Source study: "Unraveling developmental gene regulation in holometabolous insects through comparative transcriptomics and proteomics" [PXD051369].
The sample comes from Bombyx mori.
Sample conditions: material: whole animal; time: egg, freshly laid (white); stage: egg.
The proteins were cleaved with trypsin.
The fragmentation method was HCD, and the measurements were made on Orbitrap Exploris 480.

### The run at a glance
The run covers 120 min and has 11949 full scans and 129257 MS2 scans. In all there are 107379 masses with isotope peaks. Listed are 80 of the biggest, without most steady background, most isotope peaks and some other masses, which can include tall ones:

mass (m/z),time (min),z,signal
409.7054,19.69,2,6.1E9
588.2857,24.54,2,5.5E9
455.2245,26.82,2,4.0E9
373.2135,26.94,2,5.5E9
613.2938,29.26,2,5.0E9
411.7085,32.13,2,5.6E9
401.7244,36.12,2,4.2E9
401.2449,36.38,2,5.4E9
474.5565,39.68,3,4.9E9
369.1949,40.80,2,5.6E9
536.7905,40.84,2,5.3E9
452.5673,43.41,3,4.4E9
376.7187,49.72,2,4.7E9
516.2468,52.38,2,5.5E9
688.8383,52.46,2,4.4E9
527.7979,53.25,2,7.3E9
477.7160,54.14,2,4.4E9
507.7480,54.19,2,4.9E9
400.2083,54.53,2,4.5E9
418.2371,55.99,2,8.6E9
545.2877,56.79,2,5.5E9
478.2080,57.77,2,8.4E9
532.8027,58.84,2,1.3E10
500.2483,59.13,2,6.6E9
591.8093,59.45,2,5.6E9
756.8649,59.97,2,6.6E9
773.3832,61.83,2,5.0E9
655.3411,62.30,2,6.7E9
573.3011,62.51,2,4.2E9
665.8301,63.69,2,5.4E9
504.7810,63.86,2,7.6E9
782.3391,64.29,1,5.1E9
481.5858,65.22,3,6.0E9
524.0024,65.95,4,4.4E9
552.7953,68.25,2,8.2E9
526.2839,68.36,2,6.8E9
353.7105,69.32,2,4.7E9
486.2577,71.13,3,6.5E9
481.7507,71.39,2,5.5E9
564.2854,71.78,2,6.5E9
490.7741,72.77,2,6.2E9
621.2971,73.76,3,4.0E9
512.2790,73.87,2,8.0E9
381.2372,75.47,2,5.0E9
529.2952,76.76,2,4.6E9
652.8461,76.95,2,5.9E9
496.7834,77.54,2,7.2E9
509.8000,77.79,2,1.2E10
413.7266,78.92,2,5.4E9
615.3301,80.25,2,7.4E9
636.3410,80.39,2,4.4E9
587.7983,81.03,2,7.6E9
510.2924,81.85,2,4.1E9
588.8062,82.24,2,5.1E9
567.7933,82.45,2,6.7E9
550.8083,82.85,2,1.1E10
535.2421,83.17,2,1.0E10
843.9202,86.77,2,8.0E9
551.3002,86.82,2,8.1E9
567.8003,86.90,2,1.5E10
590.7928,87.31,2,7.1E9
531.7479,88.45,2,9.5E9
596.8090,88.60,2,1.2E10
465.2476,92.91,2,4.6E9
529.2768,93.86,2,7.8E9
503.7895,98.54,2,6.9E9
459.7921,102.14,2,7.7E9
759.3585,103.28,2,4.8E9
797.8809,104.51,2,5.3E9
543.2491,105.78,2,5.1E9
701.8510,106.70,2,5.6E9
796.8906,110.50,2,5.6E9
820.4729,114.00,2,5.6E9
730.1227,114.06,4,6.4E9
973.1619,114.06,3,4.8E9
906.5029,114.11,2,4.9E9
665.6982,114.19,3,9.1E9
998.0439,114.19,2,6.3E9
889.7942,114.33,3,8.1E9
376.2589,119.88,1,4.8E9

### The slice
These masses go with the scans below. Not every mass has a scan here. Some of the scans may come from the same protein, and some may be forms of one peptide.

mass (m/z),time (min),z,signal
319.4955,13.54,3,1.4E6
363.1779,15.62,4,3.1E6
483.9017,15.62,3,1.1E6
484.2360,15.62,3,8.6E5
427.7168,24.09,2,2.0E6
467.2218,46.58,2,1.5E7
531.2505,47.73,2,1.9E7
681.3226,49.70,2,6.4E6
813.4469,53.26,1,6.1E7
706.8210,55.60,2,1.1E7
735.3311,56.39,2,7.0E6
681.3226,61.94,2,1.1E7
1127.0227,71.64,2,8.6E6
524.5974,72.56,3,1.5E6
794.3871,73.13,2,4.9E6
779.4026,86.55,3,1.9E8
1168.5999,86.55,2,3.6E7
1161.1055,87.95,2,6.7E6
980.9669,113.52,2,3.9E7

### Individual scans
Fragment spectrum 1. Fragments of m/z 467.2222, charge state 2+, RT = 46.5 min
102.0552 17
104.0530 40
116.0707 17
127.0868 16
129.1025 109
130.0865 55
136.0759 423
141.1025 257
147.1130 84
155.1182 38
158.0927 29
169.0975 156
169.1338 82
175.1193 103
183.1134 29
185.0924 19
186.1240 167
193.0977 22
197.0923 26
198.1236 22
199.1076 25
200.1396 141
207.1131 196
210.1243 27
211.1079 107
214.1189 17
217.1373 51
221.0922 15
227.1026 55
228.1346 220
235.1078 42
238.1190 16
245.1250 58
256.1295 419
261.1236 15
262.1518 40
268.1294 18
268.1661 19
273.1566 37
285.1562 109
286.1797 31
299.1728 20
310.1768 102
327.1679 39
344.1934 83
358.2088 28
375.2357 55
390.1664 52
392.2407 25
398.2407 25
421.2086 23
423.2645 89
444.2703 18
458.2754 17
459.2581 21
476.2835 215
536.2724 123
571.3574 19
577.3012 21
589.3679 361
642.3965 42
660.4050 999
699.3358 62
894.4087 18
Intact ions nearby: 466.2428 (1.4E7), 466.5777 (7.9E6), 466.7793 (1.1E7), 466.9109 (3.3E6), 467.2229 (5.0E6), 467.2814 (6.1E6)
Suggested sequence: AYYPEYK, low, 55%
Identified fragments: y1 147.1130, y2 310.1768, y4 536.2724, y5 699.3358, b2 235.1078, y1-18 129.1025, y1-17 130.0865, y3-18 421.2086, a2 207.1131, imm. E 102.0552, imm. Y 136.0759

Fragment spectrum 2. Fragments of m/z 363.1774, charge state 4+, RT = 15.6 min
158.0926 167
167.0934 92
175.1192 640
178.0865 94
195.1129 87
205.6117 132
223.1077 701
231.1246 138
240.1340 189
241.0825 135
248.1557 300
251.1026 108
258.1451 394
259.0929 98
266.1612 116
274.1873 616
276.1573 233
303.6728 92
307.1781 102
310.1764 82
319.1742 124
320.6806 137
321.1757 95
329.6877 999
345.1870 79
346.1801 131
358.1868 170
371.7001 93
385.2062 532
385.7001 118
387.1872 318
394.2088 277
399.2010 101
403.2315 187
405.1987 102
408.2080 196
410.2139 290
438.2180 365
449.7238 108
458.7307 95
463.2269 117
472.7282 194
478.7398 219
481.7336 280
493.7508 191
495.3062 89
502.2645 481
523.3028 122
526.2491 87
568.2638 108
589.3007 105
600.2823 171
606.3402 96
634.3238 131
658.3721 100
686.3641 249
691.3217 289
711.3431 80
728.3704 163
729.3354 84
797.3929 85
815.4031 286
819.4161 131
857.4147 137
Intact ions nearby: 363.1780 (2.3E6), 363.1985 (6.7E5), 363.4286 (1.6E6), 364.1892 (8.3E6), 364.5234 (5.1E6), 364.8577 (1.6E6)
Suggested sequence: SYDKHKGAC[+57.0215]EVR, high, 99%
Identified fragments: y1 175.1192, y2 274.1873, y3 403.2315, y6 691.3217, y7 819.4161, y7^2 410.2139, y8^2 478.7398, b2 251.1026, y1-17 158.0926, a2 223.1077

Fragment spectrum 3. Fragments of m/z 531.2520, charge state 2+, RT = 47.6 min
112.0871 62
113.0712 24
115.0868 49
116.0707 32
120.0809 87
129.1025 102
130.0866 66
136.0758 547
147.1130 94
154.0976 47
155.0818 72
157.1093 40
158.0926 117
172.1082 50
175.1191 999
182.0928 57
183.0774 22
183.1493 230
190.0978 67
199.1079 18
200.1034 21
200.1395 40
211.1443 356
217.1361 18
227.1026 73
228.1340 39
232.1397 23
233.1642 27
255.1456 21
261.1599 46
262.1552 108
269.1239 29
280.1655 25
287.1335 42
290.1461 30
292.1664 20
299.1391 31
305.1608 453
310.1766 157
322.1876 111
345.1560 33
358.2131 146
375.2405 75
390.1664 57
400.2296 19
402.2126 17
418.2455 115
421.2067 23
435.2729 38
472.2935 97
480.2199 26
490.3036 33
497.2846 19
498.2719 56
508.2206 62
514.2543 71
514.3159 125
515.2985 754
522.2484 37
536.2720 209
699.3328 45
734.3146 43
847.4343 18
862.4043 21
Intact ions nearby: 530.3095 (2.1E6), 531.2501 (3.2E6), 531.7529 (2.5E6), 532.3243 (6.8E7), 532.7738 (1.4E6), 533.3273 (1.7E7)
Suggested sequence: QAYYPEYK, high, 99%
Identified fragments: y1 147.1130, y2 310.1766, y4 536.2720, y5 699.3328, y6 862.4043, b2 200.1034, y1-18 129.1025, y1-17 130.0866, y2-18 292.1664, y3-18 421.2067, b2-18 182.0928, b2-17 183.0774, b3-18 345.1560, b4-18 508.2206, b6-18 734.3146, a2 172.1082, prec-18^2 522.2484, internal-YPE 390.1664, imm. Y 136.0758

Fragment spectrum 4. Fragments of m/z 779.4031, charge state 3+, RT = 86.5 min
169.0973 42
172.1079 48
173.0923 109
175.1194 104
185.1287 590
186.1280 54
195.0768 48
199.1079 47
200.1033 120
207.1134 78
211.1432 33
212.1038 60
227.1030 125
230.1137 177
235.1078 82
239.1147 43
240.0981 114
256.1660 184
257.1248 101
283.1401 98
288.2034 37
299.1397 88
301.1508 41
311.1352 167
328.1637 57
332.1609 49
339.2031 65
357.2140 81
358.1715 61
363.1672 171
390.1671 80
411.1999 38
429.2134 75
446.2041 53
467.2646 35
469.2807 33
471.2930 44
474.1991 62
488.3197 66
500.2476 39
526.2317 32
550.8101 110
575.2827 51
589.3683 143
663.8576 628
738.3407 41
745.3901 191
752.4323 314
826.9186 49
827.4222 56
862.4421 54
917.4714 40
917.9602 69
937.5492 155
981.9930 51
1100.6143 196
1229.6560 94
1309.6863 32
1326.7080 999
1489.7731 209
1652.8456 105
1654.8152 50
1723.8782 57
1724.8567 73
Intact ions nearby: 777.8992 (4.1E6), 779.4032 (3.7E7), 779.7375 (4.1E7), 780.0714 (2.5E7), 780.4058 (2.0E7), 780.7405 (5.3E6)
Suggested sequence: ALATQQAYYPEYK[+57.0215]YTSILR, fairly high, 90%
Identified fragments: y1 175.1194, y2 288.2034, y4 488.3197, y5 589.3683, y6 752.4323, y7 937.5492, y7^2 469.2807, y8 1100.6143, y8^2 550.8101, y9 1229.6560, y10 1326.7080, y10^2 663.8576, y11 1489.7731, y11^2 745.3901, y12 1652.8456, y12^2 826.9186, y13 1723.8782, y13^2 862.4421, b2 185.1287, b3 256.1660, b4 357.2140, y4-17 471.2930, y10-17 1309.6863, y14-18^2 917.4714, y14-17^2 917.9602, y15-17^2 981.9930, b4-18 339.2031, b5-18 467.2646, internal-QA-28 172.1079, internal-AT 173.0923, internal-PE-28 199.1079, internal-QA 200.1033, internal-AY-28 207.1134, internal-TQ-18 212.1038, internal-PE 227.1030, internal-TQ 230.1137, internal-AY 235.1078, internal-QQ 257.1248, internal-ATQ-18 283.1401, internal-ATQ 301.1508, internal-QQA 328.1637, internal-TQQ 358.1715, internal-QAY 363.1672, internal-YPE 390.1671, internal-ATQQ 429.2134, internal-QAYY 526.2317, internal-PEYK[+57.0215] 575.2827, y12^2 M+1 827.4222

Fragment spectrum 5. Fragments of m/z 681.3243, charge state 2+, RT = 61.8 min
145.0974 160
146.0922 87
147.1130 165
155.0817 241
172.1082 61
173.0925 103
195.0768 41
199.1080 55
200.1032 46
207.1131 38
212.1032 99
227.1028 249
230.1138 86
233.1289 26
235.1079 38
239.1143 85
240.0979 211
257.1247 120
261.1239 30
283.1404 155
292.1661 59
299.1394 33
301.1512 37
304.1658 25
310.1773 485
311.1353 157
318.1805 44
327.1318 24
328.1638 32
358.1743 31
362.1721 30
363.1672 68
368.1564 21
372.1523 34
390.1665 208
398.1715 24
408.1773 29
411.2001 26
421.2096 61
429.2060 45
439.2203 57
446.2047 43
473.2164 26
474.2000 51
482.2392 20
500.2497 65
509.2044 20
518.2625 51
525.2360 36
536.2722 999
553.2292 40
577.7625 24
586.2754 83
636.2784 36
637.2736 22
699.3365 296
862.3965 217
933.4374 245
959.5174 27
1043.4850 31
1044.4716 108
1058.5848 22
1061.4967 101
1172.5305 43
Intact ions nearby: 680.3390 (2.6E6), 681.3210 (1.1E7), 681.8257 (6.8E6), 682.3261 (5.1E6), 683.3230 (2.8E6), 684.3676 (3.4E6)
Relative to scan 3, this peptide measures about 300.14 Da heavier. The peaks in common include that scan's y1, y2, y4, y5 and y6. Moved by the same mass: scan 3's b2 to 500.2497 (b5 here).
Suggested sequence: ATQQAYYPEYK, high, 99%
Identified fragments: y1 147.1130, y2 310.1773, y3 439.2203, y4 536.2722, y5 699.3365, y6 862.3965, y7 933.4374, y8 1061.4967, b2 173.0925, b3 301.1512, b4 429.2060, b5 500.2497, y2-18 292.1661, y3-18 421.2096, y4-18 518.2625, y8-18 1043.4850, y8-17 1044.4716, y9-17 1172.5305, y9-18^2 586.2754, b2-18 155.0817, b3-18 283.1404, b4-18 411.2001, b5-18 482.2392, a2 145.0974, internal-QA-28 172.1082, internal-PE-28 199.1080, internal-QA 200.1032, internal-AY-28 207.1131, internal-TQ-18 212.1032, internal-PE 227.1028, internal-TQ 230.1138, internal-YP-28 233.1289, internal-AY 235.1079, internal-QQ 257.1247, internal-YP 261.1239, internal-YY-28 299.1394, internal-YY 327.1318, internal-QQA 328.1638, internal-TQQ 358.1743, internal-QAY 363.1672, internal-YPE 390.1665, internal-AYY 398.1715, internal-YYPE 553.2292

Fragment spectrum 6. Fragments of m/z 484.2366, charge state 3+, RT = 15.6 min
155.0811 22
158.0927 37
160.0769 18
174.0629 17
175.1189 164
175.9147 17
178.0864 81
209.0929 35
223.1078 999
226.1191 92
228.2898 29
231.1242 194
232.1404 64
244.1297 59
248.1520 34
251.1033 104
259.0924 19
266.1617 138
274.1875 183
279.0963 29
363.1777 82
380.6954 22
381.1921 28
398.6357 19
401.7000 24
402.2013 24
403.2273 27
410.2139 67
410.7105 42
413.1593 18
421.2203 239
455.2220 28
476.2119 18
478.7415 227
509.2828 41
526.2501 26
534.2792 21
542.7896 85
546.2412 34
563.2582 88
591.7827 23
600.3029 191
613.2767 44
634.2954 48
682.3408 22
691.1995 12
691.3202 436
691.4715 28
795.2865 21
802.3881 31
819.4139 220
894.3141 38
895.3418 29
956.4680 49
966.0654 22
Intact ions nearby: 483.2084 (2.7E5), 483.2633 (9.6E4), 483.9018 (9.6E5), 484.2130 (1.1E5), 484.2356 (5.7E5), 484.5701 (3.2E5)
Suggested sequence: SYDKHKGAC[+57.0215]EVR at M+1, high, 99%
Identified fragments: y1 175.1189, y2 274.1875, y3 403.2273, y4 563.2582, y5 634.2954, y6 691.3202, y7 819.4139, y7^2 410.2139, y8 956.4680, y8^2 478.7415, y9^2 542.7896, y10^2 600.3029, b2 251.1033, y1-17 158.0927, y4-17 546.2412, y7-17 802.3881, y7-17^2 401.7000, y9-17^2 534.2792, y10-17^2 591.7827, b4-18 476.2119, b5-18 613.2767, a2 223.1078, internal-DK 244.1297, internal-KH 266.1617, internal-YD 279.0963, internal-DKHK 509.2828, y7-17^2 M+1 402.2013

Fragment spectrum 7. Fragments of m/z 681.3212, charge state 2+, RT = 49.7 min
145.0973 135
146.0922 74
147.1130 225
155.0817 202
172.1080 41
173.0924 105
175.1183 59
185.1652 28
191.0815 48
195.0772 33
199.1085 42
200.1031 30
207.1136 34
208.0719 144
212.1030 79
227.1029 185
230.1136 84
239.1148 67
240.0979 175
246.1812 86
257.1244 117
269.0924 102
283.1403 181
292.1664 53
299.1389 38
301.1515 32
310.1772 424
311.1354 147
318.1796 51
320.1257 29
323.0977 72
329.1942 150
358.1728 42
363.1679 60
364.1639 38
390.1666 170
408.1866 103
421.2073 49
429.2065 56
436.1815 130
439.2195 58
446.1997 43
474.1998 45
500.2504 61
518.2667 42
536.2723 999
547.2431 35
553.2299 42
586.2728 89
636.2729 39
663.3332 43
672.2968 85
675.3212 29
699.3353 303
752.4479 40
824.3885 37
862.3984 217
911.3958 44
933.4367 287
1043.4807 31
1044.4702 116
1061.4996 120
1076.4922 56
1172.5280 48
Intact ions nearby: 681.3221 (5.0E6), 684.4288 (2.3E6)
The same precursor as scan 5, but 12 min earlier. Recurring here: that scan's y1, y2, y3, y4, y5, y6, y7 and y8.
Suggested sequence: ATQQAYYPEYK, high, 99%
Identified fragments: y1 147.1130, y2 310.1772, y3 439.2195, y4 536.2723, y5 699.3353, y6 862.3984, y7 933.4367, y8 1061.4996, b2 173.0924, b3 301.1515, b4 429.2065, b5 500.2504, y2-18 292.1664, y3-18 421.2073, y4-18 518.2667, y8-18 1043.4807, y8-17 1044.4702, y9-17 1172.5280, y9-18^2 586.2728, b2-18 155.0817, b3-18 283.1403, a2 145.0973, internal-QA-28 172.1080, internal-PE-28 199.1085, internal-QA 200.1031, internal-TQ-18 212.1030, internal-PE 227.1029, internal-TQ 230.1136, internal-QQ 257.1244, internal-TQQ 358.1728, internal-QAY 363.1679, internal-YPE 390.1666, internal-YYPE 553.2299

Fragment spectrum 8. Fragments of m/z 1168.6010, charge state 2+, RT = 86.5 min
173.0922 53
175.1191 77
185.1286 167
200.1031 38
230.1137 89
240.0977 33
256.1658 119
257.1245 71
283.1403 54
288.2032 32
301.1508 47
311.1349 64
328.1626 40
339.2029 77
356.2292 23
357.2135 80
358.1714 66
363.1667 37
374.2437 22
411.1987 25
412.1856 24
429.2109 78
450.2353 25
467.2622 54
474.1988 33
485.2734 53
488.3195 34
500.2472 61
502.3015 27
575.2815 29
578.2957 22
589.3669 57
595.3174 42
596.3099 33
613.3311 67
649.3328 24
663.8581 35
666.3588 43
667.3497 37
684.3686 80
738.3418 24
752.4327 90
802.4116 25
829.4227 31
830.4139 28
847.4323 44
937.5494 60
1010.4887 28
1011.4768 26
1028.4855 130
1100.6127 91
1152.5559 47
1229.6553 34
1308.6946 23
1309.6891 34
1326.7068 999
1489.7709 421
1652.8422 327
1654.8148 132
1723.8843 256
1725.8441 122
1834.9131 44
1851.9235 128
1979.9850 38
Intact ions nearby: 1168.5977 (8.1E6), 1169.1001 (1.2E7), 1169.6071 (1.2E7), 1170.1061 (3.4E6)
The same neutral mass as scan 4, in a different charge state and at about the same time. Shared peaks include that scan's y7, y8, y9, y10, y10^2, y11, y12 and y13.
Suggested sequence: ALATQQAYYPEYK[+57.0215]YTSILR, fairly high, 90%
Identified fragments: y1 175.1191, y2 288.2032, y4 488.3195, y5 589.3669, y6 752.4327, y7 937.5494, y8 1100.6127, y9 1229.6553, y10 1326.7068, y10^2 663.8581, y11 1489.7709, y12 1652.8422, y13 1723.8843, y14 1851.9235, y15 1979.9850, b2 185.1286, b3 256.1658, b4 357.2135, b5 485.2734, b6 613.3311, b7 684.3686, b8 847.4323, b9 1010.4887, y10-18 1308.6946, y10-17 1309.6891, y14-17 1834.9131, b4-18 339.2029, b5-18 467.2622, b6-18 595.3174, b6-17 596.3099, b7-18 666.3588, b8-18 829.4227, internal-AT 173.0922, internal-QA 200.1031, internal-TQ 230.1137, internal-QQ 257.1245, internal-ATQ-18 283.1403, internal-ATQ 301.1508, internal-QQA 328.1626, internal-TQQ 358.1714, internal-QAY 363.1667, internal-ATQQ 429.2109, internal-K[+57.0215]YT 450.2353, internal-PEYK[+57.0215] 575.2815, internal-PEYK[+57.0215]Y 738.3418

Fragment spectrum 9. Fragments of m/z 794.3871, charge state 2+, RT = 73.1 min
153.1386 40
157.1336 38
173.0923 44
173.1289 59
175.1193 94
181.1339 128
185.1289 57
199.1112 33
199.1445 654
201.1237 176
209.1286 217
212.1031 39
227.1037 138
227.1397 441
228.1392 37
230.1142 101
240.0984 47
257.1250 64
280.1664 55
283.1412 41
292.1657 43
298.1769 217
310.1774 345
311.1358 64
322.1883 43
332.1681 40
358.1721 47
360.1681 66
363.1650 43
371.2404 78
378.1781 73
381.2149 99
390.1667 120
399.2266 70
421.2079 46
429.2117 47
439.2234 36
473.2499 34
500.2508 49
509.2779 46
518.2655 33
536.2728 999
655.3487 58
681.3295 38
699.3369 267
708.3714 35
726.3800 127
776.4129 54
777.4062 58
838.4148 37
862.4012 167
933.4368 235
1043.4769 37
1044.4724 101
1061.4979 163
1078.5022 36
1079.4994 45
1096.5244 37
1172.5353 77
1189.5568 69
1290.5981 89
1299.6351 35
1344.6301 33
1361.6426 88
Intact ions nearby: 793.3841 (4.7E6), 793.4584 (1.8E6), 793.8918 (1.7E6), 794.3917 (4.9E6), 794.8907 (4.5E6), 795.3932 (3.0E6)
Relative to scan 5, this peptide measures about 226.13 Da heavier. Shared peaks include scan 5's y2, y3, y4, y5, y6, y7 and y8. Moved by the same mass: that scan's b2 to 399.2266 (b4 here), b5 to 726.3800 (b7 here).
Suggested sequence: [+42.0106]-ALATQQAYYPEYK, fairly high, 85%
Identified fragments: y2 310.1774, y3 439.2234, y4 536.2728, y5 699.3369, y6 862.4012, y7 933.4368, y8 1061.4979, y9 1189.5568, y10 1290.5981, y11 1361.6426, y11^2 681.3295, b2 227.1397, b3 298.1769, b4 399.2266, b6 655.3487, b7 726.3800, y2-18 292.1657, y3-18 421.2079, y4-18 518.2655, y8-17 1044.4724, y9-17 1172.5353, b2-18 209.1286, b3-18 280.1664, b4-18 381.2149, b5-18 509.2779, b7-18 708.3714, a2 199.1445, internal-LA-28 157.1336, internal-AT 173.0923, internal-LA 185.1289, internal-TQ-18 212.1031, internal-PE 227.1037, internal-TQ 230.1142, internal-QQ 257.1250, internal-TQQ 358.1721, internal-QAY 363.1650, internal-YPE 390.1667, internal-ATQQ 429.2117

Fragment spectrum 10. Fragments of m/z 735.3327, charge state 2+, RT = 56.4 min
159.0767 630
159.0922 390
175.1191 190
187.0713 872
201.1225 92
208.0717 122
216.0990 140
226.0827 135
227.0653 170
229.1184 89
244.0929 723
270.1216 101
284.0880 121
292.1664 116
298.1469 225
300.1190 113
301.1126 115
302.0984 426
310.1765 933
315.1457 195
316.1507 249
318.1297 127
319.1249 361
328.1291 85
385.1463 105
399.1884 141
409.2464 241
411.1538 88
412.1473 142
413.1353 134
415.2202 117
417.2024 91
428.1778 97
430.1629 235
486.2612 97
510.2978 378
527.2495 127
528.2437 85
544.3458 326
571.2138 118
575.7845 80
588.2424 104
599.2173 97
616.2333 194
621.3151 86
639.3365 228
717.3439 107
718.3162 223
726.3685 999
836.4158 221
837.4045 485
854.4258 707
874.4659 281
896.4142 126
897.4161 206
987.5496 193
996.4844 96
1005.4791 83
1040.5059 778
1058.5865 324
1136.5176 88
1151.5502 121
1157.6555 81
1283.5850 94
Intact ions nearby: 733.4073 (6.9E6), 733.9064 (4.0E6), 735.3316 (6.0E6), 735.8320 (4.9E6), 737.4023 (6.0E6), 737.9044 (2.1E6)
Suggested sequence: GEDQWQSETVYK, high, 99%
Identified fragments: y2 310.1765, y3 409.2464, y4 510.2978, y5 639.3365, y6 726.3685, y7 854.4258, y8 1040.5059, y10 1283.5850, b2 187.0713, b3 302.0984, b5 616.2333, y2-18 292.1664, y7-18 836.4158, y7-17 837.4045, y9-18^2 575.7845, b3-18 284.0880, b4-18 412.1473, b4-17 413.1353, a2 159.0767, a5 588.2424, internal-TV 201.1225, internal-QS 216.0990, internal-DQ 244.0929, internal-SET-18 300.1190, internal-QW 315.1457, internal-SET 318.1297, imm. W 159.0922

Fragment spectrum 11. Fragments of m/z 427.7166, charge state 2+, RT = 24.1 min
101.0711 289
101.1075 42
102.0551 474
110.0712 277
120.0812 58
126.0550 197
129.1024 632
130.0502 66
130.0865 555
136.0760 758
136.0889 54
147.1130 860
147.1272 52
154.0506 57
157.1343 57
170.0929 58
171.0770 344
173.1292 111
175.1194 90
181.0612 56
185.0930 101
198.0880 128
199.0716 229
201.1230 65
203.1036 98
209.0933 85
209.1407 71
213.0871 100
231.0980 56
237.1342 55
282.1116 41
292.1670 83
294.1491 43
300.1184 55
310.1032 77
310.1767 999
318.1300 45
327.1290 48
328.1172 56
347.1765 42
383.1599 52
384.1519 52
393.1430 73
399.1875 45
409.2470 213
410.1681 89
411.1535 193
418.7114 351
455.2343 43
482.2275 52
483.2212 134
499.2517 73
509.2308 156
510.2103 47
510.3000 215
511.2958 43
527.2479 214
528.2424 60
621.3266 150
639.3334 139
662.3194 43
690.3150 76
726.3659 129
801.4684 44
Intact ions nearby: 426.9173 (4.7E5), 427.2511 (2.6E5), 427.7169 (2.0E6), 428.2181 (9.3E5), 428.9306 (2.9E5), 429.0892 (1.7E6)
Against scan 10, the neutral mass is about 615.23 Da lighter. Shared peaks include scan 10's y2, y3, y4, y5 and y6.
Suggested sequence: QSETVYK, high, 99%
Identified fragments: y1 147.1130, y2 310.1767, y3 409.2470, y4 510.3000, y5 639.3334, y6 726.3659, y1-18 129.1024, y1-17 130.0865, y2-18 292.1670, y5-18 621.3266, b2-18 198.0880, b2-17 199.0716, b3-18 327.1290, b3-17 328.1172, b5-18 527.2479, b6-18 690.3150, a1 101.0711, prec-18^2 418.7114, internal-TV-28 173.1292, internal-TV 201.1230, internal-ET-28 203.1036, internal-ET-18 213.0871, internal-ET 231.0980, internal-SET-18 300.1184, internal-SET 318.1300, imm. K 101.1075, imm. E 102.0551, imm. Y 136.0760

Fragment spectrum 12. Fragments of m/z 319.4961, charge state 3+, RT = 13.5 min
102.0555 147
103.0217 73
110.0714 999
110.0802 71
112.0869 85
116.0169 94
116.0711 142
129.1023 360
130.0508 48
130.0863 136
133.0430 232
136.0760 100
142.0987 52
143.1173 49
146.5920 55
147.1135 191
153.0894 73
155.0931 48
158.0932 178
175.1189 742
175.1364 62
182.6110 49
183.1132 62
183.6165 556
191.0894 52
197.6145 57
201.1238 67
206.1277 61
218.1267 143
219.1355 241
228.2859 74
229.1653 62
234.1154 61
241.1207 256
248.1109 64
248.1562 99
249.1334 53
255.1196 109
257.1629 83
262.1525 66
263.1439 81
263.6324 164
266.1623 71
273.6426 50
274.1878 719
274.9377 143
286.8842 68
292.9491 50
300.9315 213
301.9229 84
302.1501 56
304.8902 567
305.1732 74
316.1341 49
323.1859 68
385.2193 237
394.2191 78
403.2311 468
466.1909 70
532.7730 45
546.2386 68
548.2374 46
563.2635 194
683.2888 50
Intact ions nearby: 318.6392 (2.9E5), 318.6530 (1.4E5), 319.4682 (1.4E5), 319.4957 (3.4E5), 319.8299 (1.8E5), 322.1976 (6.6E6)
Against scan 2, the neutral mass is about 493.21 Da lighter. Shared peaks include that scan's y1, y2 and y3.
Suggested sequence: HKGAC[+57.0215]EVR, high, 99%
Identified fragments: y1 175.1189, y2 274.1878, y3 403.2311, y4 563.2635, b2 266.1623, b3 323.1859, b4 394.2191, b4^2 197.6145, b6 683.2888, y1-17 158.0932, y2-17 257.1629, y3-18 385.2193, y4-17 546.2386, b2-17 249.1334, b3-18 305.1732, b3-18^2 153.0894, imm. E 102.0555, imm. H 110.0714, imm. R-17 112.0869, imm. C(cam) 133.0430

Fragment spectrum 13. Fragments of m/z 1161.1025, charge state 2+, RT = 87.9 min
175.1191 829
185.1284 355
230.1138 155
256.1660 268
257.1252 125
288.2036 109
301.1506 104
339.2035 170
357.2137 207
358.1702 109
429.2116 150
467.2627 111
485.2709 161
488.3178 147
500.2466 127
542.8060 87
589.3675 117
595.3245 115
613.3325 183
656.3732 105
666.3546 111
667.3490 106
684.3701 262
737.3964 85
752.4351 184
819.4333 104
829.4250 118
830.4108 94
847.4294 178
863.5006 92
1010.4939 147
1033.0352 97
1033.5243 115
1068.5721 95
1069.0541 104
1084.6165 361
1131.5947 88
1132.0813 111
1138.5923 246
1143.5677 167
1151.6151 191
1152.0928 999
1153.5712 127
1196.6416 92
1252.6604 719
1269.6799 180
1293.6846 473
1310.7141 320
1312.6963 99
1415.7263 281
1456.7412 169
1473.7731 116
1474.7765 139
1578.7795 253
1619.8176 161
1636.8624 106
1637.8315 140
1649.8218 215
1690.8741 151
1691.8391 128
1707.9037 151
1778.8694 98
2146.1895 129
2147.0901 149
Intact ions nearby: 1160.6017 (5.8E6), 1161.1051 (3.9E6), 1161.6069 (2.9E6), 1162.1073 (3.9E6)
Suggested sequence: ALATQQAYYPEYK[+42.0106]YTSILR, low, 40%
Identified fragments: y1 175.1191, y2 288.2036, y4 488.3178, y5 589.3675, y6 752.4351, y11 1474.7765, y12 1637.8315, y16^2 1033.5243, y17^2 1069.0541, b2 185.1284, b3 256.1660, b4 357.2137, b5 485.2709, b6 613.3325, b7 684.3701, b8 847.4294, b9 1010.4939, b18 2147.0901, y8-17 1068.5721, y9-18 1196.6416, y10-18 1293.6846, y11-18 1456.7412, y12-18 1619.8176, y13-18 1690.8741, y13-17 1691.8391, b4-18 339.2035, b5-18 467.2627, b6-18 595.3245, b7-18 666.3546, b7-17 667.3490, b8-18 829.4250, b8-17 830.4108, a7 656.3732, a8 819.4333, prec-18^2 1152.0928, internal-TQ 230.1138, internal-QQ 257.1252, internal-ATQ 301.1506, internal-TQQ 358.1702, internal-ATQQ 429.2116

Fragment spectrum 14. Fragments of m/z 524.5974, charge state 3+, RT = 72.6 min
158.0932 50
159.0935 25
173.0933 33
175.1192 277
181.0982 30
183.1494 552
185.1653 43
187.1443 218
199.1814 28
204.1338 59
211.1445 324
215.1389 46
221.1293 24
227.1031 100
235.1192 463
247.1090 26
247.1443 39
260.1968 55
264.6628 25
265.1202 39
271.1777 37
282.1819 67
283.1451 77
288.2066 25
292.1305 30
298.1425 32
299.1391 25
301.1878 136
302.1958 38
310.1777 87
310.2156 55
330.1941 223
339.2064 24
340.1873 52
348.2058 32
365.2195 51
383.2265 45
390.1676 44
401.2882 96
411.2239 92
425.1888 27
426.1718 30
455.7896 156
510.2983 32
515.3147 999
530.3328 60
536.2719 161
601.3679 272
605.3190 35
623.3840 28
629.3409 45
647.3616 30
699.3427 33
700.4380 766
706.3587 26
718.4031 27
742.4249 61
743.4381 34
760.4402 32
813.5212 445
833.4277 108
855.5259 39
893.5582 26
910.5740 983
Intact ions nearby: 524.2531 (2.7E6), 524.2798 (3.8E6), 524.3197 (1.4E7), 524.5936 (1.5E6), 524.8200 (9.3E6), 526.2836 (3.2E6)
Suggested sequence: [+26.0157]-ALATQQAYYPEYK, low, 45%
Identified fragments: y2 310.1777, y4 536.2719, y5 699.3427, b2 211.1445, b3 282.1819, b4 383.2265, b4-18 365.2195, a2 183.1494

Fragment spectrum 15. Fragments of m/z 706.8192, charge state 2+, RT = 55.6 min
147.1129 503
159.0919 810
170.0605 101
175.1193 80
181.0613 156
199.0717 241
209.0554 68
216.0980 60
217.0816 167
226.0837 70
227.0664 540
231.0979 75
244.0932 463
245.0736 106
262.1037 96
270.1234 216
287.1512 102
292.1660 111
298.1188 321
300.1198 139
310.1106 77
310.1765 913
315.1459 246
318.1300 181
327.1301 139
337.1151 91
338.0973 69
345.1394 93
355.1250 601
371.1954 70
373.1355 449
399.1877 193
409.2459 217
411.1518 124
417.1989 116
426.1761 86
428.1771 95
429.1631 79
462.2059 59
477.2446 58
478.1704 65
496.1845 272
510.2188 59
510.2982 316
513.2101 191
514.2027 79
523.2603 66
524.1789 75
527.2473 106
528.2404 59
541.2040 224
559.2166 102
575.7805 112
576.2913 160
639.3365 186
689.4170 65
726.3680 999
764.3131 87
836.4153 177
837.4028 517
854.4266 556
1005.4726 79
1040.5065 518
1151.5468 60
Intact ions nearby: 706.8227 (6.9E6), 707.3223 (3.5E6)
Relative to scan 10, this peptide measures about 57.03 Da lighter. The peaks in common include scan 10's y2, y3, y4, y5, y6, y7 and y8. Shifted by that mass: scan 10's b5 to 559.2166 (b4 here).
Suggested sequence: EDQWQSETVYK, high, 99%
Identified fragments: y1 147.1129, y2 310.1765, y3 409.2459, y4 510.2982, y5 639.3365, y6 726.3680, y7 854.4266, y8 1040.5065, b3 373.1355, b4 559.2166, y2-18 292.1660, y7-18 836.4153, y7-17 837.4028, y9-17 1151.5468, y9-18^2 575.7805, b2-18 227.0664, b3-18 355.1250, b4-18 541.2040, a2 217.0816, a3 345.1394, internal-QS 216.0980, internal-ET 231.0979, internal-DQ 244.0932, internal-QW-28 287.1512, internal-SET-18 300.1198, internal-QW 315.1459, internal-SET 318.1300, internal-SETV 417.1989, imm. W 159.0919

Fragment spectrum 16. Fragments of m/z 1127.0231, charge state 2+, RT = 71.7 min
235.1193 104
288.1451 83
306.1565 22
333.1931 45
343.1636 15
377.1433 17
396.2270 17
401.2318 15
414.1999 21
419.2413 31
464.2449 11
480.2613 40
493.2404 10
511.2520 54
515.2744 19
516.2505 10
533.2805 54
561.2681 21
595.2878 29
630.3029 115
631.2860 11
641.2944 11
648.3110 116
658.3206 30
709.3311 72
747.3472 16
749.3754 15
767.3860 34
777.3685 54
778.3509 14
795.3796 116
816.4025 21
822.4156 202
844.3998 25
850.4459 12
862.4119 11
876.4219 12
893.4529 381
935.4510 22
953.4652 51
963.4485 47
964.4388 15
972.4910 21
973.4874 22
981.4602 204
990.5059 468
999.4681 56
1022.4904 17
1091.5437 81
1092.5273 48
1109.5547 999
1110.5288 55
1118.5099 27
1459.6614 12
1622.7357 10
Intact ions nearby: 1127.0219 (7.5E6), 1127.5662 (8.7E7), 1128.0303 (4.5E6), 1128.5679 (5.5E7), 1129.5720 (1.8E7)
Suggested sequence: QQVQFYENH[+57.0215]GDIC[+57.0215]ITTSR, very low, 30%
Identified fragments: y4 464.2449, y7 850.4459, y9 1022.4904, y12 1459.6614, y13 1622.7357, b6-17 777.3685, prec-17^2 1118.5099

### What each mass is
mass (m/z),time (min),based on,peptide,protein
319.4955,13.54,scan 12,HKGAC[+57.0215]EVR,VG
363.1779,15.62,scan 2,SYDKHKGAC[+57.0215]EVR,VG
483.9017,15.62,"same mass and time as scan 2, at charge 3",SYDKHKGAC[+57.0215]EVR,VG
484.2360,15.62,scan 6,SYDKHKGAC[+57.0215]EVR at M+1,VG
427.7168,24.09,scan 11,QSETVYK,VG
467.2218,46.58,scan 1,AYYPEYK (uncertain),"VG, if the peptide is right"
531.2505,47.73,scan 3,QAYYPEYK,VG
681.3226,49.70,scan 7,ATQQAYYPEYK,VG
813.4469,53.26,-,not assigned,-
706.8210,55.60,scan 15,EDQWQSETVYK,VG
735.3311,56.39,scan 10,GEDQWQSETVYK,VG
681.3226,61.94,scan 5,ATQQAYYPEYK,VG
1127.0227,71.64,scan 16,QQVQFYENH[+57.0215]GDIC[+57.0215]ITTSR (only a guess),"VG, if the peptide is right"
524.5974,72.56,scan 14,[+26.0157]-ALATQQAYYPEYK (only a guess),"VG, if the peptide is right"
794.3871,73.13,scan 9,[+42.0106]-ALATQQAYYPEYK,VG
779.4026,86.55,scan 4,ALATQQAYYPEYK[+57.0215]YTSILR,VG
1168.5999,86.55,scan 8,ALATQQAYYPEYK[+57.0215]YTSILR,VG
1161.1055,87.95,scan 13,ALATQQAYYPEYK[+42.0106]YTSILR (only a guess),"VG, if the peptide is right"
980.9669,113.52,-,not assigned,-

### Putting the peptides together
- Scans 2, 3, 4, 5, 6, 7, 8, 9, 10, 11, 12 and 15: 9 peptides of Vitellogenin (VG, Q27309). These scans cover residues 1646-1664, 1677-1688 and 1691-1702 of its 1782 residues. Scans 1, 13, 14 and 16 may belong here too.